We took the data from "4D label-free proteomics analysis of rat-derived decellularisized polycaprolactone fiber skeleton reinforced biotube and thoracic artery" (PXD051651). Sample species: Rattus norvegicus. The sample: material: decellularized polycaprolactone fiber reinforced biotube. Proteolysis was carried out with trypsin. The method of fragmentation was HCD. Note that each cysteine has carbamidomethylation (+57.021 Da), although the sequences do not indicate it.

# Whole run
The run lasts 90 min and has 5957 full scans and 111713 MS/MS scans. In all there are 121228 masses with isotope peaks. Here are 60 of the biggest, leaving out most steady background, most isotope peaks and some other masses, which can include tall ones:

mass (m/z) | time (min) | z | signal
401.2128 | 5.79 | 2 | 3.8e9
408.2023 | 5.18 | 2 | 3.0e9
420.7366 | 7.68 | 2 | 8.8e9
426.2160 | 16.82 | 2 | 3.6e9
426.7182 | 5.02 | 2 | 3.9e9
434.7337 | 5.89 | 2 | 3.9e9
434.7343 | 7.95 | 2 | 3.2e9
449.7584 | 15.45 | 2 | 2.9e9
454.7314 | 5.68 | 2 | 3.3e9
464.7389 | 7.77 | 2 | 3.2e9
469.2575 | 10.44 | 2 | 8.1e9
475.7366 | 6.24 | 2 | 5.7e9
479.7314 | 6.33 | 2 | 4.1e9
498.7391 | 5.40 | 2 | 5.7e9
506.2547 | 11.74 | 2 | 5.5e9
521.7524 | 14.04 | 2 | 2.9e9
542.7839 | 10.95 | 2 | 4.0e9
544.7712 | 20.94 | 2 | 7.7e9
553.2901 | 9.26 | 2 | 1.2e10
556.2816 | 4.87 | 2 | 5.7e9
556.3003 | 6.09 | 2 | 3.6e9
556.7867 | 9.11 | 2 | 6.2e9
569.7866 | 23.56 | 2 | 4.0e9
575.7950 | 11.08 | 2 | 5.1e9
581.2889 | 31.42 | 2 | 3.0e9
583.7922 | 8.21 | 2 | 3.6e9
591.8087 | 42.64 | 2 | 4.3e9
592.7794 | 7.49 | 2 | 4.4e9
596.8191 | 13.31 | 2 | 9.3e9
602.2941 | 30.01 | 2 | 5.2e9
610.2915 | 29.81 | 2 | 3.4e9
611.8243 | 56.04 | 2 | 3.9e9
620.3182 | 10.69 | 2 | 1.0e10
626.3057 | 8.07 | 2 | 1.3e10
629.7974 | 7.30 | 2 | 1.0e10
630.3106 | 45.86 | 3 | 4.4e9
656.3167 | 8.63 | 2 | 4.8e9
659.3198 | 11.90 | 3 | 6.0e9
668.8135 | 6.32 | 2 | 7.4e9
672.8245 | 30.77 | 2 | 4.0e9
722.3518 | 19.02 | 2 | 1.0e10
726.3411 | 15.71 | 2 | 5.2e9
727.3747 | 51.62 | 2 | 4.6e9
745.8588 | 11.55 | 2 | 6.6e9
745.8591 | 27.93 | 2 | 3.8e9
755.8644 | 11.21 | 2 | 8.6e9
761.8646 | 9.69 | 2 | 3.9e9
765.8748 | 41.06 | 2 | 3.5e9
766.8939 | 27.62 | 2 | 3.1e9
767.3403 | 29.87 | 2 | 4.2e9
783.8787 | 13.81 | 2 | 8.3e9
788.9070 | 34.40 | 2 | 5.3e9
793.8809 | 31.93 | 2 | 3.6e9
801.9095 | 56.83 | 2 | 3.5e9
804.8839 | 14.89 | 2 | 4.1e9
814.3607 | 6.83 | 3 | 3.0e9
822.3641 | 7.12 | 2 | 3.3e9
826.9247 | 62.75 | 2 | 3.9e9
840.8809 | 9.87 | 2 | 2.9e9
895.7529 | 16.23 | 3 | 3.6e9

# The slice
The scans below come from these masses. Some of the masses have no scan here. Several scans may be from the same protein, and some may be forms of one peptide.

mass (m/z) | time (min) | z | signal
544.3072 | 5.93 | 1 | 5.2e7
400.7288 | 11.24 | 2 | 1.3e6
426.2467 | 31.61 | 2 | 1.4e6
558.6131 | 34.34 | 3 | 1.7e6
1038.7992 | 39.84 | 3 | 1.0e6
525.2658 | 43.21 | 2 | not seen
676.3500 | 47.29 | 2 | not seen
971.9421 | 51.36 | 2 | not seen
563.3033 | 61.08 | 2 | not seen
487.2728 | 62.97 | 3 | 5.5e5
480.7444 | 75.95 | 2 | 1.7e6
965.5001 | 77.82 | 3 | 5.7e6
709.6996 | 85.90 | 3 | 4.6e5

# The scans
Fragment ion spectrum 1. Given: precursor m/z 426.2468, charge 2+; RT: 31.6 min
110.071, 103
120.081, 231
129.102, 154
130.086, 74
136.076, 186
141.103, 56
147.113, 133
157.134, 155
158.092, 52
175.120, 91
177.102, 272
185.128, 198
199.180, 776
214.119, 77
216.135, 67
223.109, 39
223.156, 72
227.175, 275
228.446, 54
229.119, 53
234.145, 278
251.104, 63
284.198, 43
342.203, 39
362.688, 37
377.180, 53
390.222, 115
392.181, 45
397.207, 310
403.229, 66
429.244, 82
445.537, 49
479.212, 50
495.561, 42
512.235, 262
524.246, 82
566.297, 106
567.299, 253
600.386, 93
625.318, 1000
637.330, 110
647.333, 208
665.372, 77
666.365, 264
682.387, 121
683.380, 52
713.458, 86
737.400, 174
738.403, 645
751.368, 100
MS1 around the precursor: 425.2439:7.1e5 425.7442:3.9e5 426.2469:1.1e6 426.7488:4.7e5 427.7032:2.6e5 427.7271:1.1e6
Marked peaks: 147.113 y1 +K | 234.145 y2 +S | 397.207 y3 +Y | 625.318 y5 +DL | 738.403 y6 +L | 227.175 b2 +IL | 342.203 b3 +D | 129.102 y1-H2O | 130.086 y1-NH3 | 216.135 y2-H2O | 199.180 a2 | 223.109 internal YS-CO | 229.119 internal LD | 251.104 internal YS | 392.181 internal DLY | 479.212 internal DLYS | 136.076 Imm-Y
Top hit: ILDLYSK [secure]
Protein: Adhesion G protein-coupled receptor F3 (Adgrf3, A0A096MKI0)

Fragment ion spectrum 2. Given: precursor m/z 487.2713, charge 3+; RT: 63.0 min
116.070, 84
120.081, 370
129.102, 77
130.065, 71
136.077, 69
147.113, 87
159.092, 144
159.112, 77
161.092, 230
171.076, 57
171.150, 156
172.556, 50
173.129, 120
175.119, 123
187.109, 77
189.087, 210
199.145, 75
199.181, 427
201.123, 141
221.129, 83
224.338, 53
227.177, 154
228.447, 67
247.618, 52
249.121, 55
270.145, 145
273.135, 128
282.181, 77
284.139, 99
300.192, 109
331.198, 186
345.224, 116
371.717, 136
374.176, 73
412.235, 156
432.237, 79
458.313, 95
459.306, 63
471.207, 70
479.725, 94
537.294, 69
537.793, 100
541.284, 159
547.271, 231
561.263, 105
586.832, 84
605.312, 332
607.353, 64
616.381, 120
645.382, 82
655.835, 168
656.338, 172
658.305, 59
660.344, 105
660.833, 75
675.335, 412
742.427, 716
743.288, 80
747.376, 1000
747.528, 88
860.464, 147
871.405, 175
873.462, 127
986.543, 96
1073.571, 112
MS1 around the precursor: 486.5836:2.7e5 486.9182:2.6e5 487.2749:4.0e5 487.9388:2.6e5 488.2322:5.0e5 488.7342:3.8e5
Marked peaks: 147.113 y1 +K | 331.198 y3 +PS | 742.427 y6 +PWK | 371.717 y6 2+ | 873.462 y7 +M | 986.543 y8 +L | 537.294 y9 2+ +S | 586.832 y10 2+ +V | 189.087 b2 +TS | 129.102 y1-H2O | 171.076 b2-H2O | 270.145 b3-H2O | 161.092 a2 | 282.181 internal VSL-H2O | 300.192 internal VSL | 412.235 internal PWK | 159.092 Imm-W
Top hit: TSVVSLMPWKPSK [secure]
Protein: Ecotropic viral integration site 2B (Evi2b, D3ZM19)

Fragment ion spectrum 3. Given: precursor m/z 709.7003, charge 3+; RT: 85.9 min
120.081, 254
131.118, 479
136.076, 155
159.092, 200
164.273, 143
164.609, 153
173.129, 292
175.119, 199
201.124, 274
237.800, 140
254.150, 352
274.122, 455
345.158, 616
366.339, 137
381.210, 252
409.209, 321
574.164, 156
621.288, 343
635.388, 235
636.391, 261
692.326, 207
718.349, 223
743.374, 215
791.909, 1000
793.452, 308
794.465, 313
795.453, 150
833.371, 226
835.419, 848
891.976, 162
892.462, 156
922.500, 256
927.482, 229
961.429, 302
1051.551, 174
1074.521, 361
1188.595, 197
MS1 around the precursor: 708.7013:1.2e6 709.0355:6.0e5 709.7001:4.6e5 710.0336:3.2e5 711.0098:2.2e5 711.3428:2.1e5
Marked peaks: 175.119 y1 +R | 718.349 y5 | 833.371 y6 +D | 961.429 y7 +Q | 1074.521 y8 +L | 743.374 y12 2+ | 791.909 y13 2+ +P | 835.419 y14 2+ +S | 891.976 y15 2+ +L | 927.482 y16 2+ +A | 274.122 b2 +LC | 345.158 b3 +A | 173.129 internal LS-CO | 201.124 internal LS | 136.076 Imm-Y | 159.092 Imm-W
Top hit: LCALSPLGQLLQDHYGWR [secure]
Protein: Monocarboxylate transporter 4 (Slc16a3, O35910)

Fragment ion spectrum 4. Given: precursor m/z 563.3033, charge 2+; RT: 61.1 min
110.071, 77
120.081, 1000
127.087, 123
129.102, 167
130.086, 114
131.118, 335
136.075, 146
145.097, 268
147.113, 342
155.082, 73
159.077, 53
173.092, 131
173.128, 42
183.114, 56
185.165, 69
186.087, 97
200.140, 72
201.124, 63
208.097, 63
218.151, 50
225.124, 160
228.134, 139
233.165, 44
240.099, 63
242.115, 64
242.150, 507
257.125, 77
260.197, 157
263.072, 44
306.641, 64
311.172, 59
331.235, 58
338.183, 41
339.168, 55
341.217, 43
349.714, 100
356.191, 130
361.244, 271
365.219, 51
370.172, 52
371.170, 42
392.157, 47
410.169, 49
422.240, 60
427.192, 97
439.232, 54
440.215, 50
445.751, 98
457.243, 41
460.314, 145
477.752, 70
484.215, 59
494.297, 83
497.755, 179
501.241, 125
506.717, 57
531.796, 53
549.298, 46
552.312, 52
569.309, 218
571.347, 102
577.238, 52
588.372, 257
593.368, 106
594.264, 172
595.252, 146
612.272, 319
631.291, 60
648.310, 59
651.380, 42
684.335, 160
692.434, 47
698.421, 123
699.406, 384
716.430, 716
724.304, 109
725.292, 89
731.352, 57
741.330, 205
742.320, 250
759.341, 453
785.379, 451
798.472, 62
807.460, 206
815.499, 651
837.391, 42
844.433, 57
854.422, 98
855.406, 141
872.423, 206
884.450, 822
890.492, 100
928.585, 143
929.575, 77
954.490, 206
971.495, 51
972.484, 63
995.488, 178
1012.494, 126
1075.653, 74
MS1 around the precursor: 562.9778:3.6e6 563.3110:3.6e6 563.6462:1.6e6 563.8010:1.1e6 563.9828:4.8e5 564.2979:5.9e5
Marked peaks: 147.113 y1 +K | 218.151 y2 +A | 365.219 y3 +F | 422.240 y4 +G | 569.309 y5 +F | 684.335 y6 +D | 785.379 y7 +T | 884.450 y8 +V | 242.150 b2 +IQ | 341.217 b3 +V | 129.102 y1-H2O | 130.086 y1-NH3 | 200.140 y2-H2O | 201.124 y2-NH3 | 995.488 y9-NH3 | 497.755 y9-H2O 2+ | 225.124 b2-NH3 | 120.081 Imm-F
Top hit: IQVTDFGFAK [secure]
Protein: cAMP-dependent protein kinase catalytic subunit beta (Prkacb, P68182) (or a close relative)

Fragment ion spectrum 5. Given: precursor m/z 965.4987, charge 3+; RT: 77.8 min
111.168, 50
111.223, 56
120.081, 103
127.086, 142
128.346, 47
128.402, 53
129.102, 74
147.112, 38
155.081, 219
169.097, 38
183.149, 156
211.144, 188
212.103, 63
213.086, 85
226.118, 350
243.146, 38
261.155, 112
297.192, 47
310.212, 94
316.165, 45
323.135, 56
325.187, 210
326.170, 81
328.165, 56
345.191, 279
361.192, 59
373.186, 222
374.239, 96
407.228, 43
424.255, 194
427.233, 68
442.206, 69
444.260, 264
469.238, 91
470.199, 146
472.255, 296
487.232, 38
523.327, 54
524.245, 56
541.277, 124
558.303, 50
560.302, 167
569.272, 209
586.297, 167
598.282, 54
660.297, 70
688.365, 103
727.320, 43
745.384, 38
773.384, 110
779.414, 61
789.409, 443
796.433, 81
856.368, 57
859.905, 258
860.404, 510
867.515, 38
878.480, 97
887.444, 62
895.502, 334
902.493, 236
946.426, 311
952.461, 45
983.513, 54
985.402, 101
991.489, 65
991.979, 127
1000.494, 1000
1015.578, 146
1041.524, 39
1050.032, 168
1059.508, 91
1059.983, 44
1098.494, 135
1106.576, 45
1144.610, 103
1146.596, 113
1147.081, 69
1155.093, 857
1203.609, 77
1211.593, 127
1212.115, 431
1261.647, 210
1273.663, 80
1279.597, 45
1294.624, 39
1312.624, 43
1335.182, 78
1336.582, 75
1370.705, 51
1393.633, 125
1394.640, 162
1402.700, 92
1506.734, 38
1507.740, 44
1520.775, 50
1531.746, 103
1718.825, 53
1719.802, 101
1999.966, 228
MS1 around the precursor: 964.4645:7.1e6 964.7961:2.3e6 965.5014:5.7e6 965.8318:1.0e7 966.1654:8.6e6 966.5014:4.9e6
Marked peaks: 147.112 y1 +K | 261.155 y2 +N | 374.239 y3 +L | 560.302 y5 +GE | 688.365 y6 +Q | 789.409 y7 +T | 902.493 y8 +I | 1015.578 y9 +L | 1144.610 y10 +E | 1273.663 y11 +E | 1402.700 y12 +E | 1531.746 y13 +E | 887.444 y15 2+ +NK | 1999.966 y17 +PE | 1000.494 y17 2+ | 1050.032 y18 2+ +V | 1106.576 y19 2+ +L | 1155.093 y20 2+ +P | 1212.115 y21 2+ +N | 1261.647 y22 2+ +V | 1335.182 y23 2+ +F | 1370.705 y24 2+ +A | 155.081 b2 +GP | 226.118 b3 +A | 373.186 b4 +F | 472.255 b5 +V | 586.297 b6 +N | 796.433 b8 +PL | 895.502 b9 +V | 129.102 y1-H2O | 243.146 y2-H2O | 991.489 y17-H2O 2+ | 991.979 y17-NH3 2+ | 1203.609 y21-NH3 2+ | 569.272 b6-NH3 | 779.414 b8-NH3 | 878.480 b9-NH3 | 127.086 a2 | 345.191 a4 | 444.260 a5 | 558.303 a6 | 169.097 internal PA | 183.149 internal PL-CO | 211.144 internal PL | 212.103 internal NP | 310.212 internal PLV | 316.165 internal PAF | 325.187 internal NPL | 326.170 internal VPE | 424.255 internal VNPL | 469.238 internal PENK | 598.282 internal PENKE | 727.320 internal PENKEE | 120.081 Imm-F
Top hit: GPAFVNPLVPENKEEEELITQGELNK [secure]
Protein: Acyl-CoA thioesterase 9 (Acot9, F7ETS0)

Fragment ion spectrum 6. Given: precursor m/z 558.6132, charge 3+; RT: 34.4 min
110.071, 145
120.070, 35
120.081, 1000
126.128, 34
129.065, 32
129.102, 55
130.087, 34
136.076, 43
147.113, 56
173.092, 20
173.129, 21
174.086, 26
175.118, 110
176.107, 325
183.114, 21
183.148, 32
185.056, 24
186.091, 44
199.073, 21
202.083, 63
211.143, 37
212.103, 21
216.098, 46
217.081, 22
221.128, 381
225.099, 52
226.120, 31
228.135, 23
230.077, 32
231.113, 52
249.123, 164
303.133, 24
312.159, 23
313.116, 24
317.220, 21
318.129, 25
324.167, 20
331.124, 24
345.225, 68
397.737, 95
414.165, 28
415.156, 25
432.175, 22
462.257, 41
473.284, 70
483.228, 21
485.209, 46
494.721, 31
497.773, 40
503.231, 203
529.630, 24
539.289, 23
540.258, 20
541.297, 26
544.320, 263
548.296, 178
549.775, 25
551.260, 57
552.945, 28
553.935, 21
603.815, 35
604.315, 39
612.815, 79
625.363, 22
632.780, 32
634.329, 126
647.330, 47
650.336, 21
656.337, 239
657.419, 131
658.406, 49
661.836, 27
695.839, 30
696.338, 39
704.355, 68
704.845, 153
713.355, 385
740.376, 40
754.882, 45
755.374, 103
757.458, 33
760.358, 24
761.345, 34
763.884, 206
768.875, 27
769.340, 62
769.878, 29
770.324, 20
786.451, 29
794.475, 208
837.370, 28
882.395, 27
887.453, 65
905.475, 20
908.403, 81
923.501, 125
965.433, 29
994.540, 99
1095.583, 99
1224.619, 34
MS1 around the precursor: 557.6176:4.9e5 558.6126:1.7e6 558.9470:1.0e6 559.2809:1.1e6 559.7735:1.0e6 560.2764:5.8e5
Marked peaks: 175.118 y1 +R | 345.225 y3 +GL | 473.284 y4 +Q | 544.320 y5 +A | 794.475 y7 +HI | 397.737 y7 2+ | 923.501 y8 +E | 462.257 y8 2+ | 994.540 y9 +A | 497.773 y9 2+ | 1095.583 y10 +T | 548.296 y10 2+ | 1224.619 y11 +E | 612.815 y11 2+ | 656.337 y12 2+ +S | 713.355 y13 2+ +N | 763.884 y14 2+ +T | 249.123 b2 +FT | 539.289 y10-H2O 2+ | 603.815 y11-H2O 2+ | 604.315 y11-NH3 2+ | 647.330 y12-H2O 2+ | 704.355 y13-H2O 2+ | 704.845 y13-NH3 2+ | 754.882 y14-H2O 2+ | 755.374 y14-NH3 2+ | 231.113 b2-H2O | 221.128 a2 | 552.945 precursor-NH3 3+ | 173.092 internal TA | 174.086 internal NS-CO | 199.073 internal SE-H2O | 202.083 internal NS | 216.098 internal TN | 217.081 internal SE | 313.116 internal NSE-H2O | 318.129 internal SET | 331.124 internal NSE | 432.175 internal TNSE | 110.071 Imm-H | 120.081 Imm-F
Top hit: FTNSETAEHIAQGLR [secure]
Protein: Tyrosine-protein kinase (Btk, A0A0G2K6M9)

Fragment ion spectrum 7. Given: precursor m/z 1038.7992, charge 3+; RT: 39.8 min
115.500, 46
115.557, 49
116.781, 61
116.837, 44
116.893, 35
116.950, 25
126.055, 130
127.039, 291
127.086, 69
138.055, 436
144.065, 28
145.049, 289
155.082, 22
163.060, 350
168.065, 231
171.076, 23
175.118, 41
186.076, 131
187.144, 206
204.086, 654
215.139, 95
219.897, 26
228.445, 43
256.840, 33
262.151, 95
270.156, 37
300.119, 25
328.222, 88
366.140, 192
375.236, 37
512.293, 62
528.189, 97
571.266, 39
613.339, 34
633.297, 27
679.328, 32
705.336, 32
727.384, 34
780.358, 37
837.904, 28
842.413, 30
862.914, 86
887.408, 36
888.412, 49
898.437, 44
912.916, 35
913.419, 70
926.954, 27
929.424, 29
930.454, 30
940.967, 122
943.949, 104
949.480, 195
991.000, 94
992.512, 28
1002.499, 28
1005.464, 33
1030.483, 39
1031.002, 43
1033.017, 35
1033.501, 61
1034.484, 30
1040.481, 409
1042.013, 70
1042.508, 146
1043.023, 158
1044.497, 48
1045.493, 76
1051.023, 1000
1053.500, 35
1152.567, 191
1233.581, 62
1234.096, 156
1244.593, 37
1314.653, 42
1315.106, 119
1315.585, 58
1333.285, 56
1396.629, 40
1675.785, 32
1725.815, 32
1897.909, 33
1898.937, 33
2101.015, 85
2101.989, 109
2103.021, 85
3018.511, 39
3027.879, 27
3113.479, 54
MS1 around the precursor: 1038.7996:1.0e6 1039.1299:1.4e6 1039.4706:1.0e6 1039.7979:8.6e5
Marked peaks: 175.118 y1 +R | 262.151 y2 +S | 375.236 y3 +I | 512.293 y4 +H | 613.339 y5 +T | 727.384 y6 +N | 842.413 y14 2+ | 215.139 b2 +TI | 328.222 b3 +L | 187.144 a2 | 138.055 ox HexNAc fragment | 144.065 ox HexNAc fragment | 168.065 ox HexNAc-2H2O | 186.076 ox HexNAc-H2O | 204.086 ox HexNAc | 366.140 ox HexHexNAc | 528.189 ox Hex2HexNAc | 949.480 Y0 2+ | 1051.023 Y1 2+ | 1152.567 Y2 2+ | 1233.581 Y3 2+ | 2101.015 Y1
Top hit: TILVDNNTWNNTHISR with an N-glycan of composition HexNAc2Hex5 (+1216.423 Da) (unlocalised) [probable]
Protein: Dolichyl-diphosphooligosaccharide--protein glycosyltransferase subunit STT3A (Stt3a, A0A8I6AND0)

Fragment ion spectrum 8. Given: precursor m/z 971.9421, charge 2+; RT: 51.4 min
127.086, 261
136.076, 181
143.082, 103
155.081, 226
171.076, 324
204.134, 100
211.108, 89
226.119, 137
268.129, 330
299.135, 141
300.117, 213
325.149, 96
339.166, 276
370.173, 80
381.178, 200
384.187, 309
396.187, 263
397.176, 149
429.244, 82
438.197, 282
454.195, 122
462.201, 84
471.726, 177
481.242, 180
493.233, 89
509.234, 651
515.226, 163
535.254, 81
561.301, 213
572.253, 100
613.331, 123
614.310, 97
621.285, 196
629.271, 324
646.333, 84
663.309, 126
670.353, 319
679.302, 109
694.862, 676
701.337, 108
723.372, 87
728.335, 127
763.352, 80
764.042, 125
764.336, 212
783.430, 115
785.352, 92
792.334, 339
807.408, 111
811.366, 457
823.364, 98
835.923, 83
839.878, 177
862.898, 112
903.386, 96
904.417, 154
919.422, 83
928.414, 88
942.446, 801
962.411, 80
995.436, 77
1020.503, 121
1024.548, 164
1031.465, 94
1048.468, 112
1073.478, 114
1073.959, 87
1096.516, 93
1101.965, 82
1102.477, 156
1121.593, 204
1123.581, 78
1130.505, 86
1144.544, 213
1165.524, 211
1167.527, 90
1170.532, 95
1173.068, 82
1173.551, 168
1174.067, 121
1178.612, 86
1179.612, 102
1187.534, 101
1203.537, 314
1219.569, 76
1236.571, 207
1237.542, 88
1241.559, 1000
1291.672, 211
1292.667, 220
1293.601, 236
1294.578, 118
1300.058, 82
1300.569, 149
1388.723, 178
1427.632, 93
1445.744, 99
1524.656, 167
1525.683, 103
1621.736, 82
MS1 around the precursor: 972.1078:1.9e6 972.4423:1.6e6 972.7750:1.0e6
Marked peaks: nothing assigned
Top hit: unknown

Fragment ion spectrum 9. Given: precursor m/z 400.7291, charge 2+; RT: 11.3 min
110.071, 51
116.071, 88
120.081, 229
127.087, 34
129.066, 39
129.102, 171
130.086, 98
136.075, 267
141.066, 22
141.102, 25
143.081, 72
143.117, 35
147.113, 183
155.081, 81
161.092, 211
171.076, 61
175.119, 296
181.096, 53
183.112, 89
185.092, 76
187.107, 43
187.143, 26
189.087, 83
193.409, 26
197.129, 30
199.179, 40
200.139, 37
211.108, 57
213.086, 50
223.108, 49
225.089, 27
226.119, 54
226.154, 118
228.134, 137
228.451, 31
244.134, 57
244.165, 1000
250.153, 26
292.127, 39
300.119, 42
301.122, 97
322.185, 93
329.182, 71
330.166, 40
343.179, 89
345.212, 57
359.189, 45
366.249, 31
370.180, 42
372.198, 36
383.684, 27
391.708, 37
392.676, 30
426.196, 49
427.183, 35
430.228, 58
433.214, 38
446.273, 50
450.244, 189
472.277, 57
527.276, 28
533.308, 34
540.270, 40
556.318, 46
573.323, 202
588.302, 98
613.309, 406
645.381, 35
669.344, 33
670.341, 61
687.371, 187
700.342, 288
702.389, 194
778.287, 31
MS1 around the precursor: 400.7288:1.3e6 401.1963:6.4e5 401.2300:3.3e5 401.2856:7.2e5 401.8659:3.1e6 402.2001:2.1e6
Marked peaks: 147.113 y1 +K | 244.165 y2 +P | 359.189 y3 +D | 472.277 y4 +L | 573.323 y5 +T | 687.371 y6 +N | 228.134 b2 +LN | 329.182 b3 +T | 129.102 y1-H2O | 130.086 y1-NH3 | 226.154 y2-H2O | 670.341 y6-NH3 | 211.108 b2-NH3 | 540.270 b5-NH3 | 200.139 a2 | 330.166 internal TLD
Top hit: LNTLDPK [secure]
Protein: Acyl-CoA thioesterase 9 (Acot9, F7ETS0)

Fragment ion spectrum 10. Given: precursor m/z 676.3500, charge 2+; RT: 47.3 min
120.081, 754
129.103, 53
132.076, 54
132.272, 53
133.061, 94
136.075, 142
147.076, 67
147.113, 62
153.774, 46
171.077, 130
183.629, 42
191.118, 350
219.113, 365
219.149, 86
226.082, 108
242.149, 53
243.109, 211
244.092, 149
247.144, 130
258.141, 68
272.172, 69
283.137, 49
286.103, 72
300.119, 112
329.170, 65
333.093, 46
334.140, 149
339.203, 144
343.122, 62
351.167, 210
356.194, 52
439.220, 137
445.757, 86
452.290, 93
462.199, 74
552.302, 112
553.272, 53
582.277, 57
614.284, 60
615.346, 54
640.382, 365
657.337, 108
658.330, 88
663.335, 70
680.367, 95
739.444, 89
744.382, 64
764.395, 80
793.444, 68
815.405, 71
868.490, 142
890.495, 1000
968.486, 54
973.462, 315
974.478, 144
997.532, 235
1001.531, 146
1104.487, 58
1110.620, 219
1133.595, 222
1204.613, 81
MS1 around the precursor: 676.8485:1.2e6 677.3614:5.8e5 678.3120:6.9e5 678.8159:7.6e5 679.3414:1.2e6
Marked peaks: 147.113 y1 +K | 439.220 y3 +YE | 552.302 y4 +I | 680.367 y5 +Q | 793.444 y6 +I | 890.495 y7 +P | 445.757 y7 2+ | 1133.595 y9 +DQ | 1204.613 y10 +A | 219.113 b2 +FA | 334.140 b3 +D | 462.199 b4 +Q | 129.103 y1-H2O | 258.141 y2-H2O | 663.335 y5-NH3 | 1001.531 y8-NH3 | 191.118 a2 | 242.149 internal IQ | 244.092 internal DQ | 339.203 internal QPI | 452.290 internal PIQI | 120.081 Imm-F | 136.075 Imm-Y
Top hit: FADQPIQIYEK [secure]
Protein: cAMP-dependent protein kinase catalytic subunit beta (Prkacb, P68182) (or a close relative)

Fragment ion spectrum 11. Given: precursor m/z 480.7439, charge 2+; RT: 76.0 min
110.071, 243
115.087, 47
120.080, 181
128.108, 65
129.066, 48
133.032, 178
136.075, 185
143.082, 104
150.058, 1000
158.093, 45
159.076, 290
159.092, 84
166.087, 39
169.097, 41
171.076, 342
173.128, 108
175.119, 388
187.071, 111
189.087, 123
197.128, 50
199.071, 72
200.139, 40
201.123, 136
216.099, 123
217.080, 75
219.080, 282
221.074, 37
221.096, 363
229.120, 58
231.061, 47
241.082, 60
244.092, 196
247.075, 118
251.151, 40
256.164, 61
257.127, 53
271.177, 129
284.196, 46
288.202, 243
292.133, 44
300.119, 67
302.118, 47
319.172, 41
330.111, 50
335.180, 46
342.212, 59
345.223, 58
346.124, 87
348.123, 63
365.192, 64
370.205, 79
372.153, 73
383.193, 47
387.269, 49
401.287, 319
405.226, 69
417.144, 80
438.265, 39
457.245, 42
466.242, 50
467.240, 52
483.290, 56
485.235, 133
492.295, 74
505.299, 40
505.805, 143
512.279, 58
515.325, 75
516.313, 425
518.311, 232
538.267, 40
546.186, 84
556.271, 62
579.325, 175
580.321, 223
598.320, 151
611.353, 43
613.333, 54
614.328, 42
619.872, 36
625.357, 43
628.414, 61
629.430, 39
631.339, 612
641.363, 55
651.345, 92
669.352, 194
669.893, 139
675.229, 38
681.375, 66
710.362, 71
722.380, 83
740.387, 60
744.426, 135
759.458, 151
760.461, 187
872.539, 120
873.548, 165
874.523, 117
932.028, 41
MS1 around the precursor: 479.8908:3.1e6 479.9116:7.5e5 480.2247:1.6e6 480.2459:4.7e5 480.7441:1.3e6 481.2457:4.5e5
Marked peaks: 150.058 y1 +M | 221.096 y2 +A | 292.133 y3 +A | 187.071 b2 +DA | 244.092 b3 +G | 372.153 b5 +AG | 485.235 b6 +L | 598.320 b7 +L | 669.352 b8 +A | 740.387 b9 +A | 651.345 b8-H2O | 722.380 b9-H2O | 159.076 a2 | 216.099 a3 | 641.363 a8 | 256.164 internal LAA | 284.196 internal GLL
Top hit: DAGAGLLAAAM [secure]
Protein: Dolichyl-diphosphooligosaccharide--protein glycosyltransferase subunit STT3A (Stt3a, A0A8I6AND0)

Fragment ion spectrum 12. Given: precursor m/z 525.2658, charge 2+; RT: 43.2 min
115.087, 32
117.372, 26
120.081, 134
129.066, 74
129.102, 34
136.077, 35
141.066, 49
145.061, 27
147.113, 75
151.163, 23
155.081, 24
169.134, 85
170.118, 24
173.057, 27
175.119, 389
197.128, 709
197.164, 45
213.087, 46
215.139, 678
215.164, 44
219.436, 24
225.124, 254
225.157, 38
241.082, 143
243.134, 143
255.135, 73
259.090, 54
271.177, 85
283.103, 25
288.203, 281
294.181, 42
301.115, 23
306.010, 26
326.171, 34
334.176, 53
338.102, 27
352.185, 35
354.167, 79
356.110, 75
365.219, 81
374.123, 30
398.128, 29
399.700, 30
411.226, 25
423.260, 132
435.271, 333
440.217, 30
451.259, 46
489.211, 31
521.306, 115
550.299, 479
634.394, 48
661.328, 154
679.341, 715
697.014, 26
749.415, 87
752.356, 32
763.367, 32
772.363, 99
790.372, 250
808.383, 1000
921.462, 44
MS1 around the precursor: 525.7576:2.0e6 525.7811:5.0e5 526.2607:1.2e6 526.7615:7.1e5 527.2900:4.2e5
Marked peaks: 175.119 y1 +R | 288.203 y2 +L | 435.271 y3 +F | 550.299 y4 +D | 679.341 y5 +E | 808.383 y6 +E | 921.462 y7 +L | 271.177 y2-NH3 | 661.328 y5-H2O | 790.372 y6-H2O | 225.124 b2-NH3 | 354.167 b3-NH3 | 215.139 internal LE-CO | 241.082 internal EE-H2O | 243.134 internal LE | 259.090 internal EE | 120.081 Imm-F
Top hit: QLEEDFLR [uncertain] or QELEDFLR [outside chance]
Two adjacent residues could be the other way round.

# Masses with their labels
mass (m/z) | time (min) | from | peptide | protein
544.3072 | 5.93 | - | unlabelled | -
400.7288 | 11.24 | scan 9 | LNTLDPK | Acot9
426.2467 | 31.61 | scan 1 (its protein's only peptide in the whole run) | ILDLYSK | Adgrf3 (rests on one peptide)
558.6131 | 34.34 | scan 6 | FTNSETAEHIAQGLR | Btk
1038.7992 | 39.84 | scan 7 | TILVDNNTWNNTHISR + an N-glycan of composition HexNAc2Hex5 (+1216.423 Da) (site open) | Stt3a
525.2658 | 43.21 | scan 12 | QLEEDFLR (only a guess) | -
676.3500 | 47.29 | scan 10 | FADQPIQIYEK | Prkacb (or a close relative)
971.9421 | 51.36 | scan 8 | unlabelled | -
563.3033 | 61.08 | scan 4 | IQVTDFGFAK | Prkacb (or a close relative)
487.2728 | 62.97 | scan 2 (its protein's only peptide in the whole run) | TSVVSLMPWKPSK | Evi2b (rests on one peptide)
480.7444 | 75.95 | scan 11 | DAGAGLLAAAM | Stt3a
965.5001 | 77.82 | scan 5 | GPAFVNPLVPENKEEEELITQGELNK | Acot9
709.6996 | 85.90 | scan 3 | LCALSPLGQLLQDHYGWR | Slc16a3

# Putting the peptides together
- Scans 4 and 10: 2 peptides of cAMP-dependent protein kinase catalytic subunit beta (Prkacb, P68182). These scans cover residues 181-190 and 240-250 of its 351 residues. Each could also come from a close relative.
- Scans 5 and 9: 2 peptides of Acyl-CoA thioesterase 9 (Acot9, F7ETS0). These scans cover residues 218-243 and 272-278 of its 445 residues.
- Scans 7 and 11: 2 peptides of Dolichyl-diphosphooligosaccharide--protein glycosyltransferase subunit STT3A (Stt3a, A0A8I6AND0). These scans cover residues 188-198 and 587-602 of its 753 residues.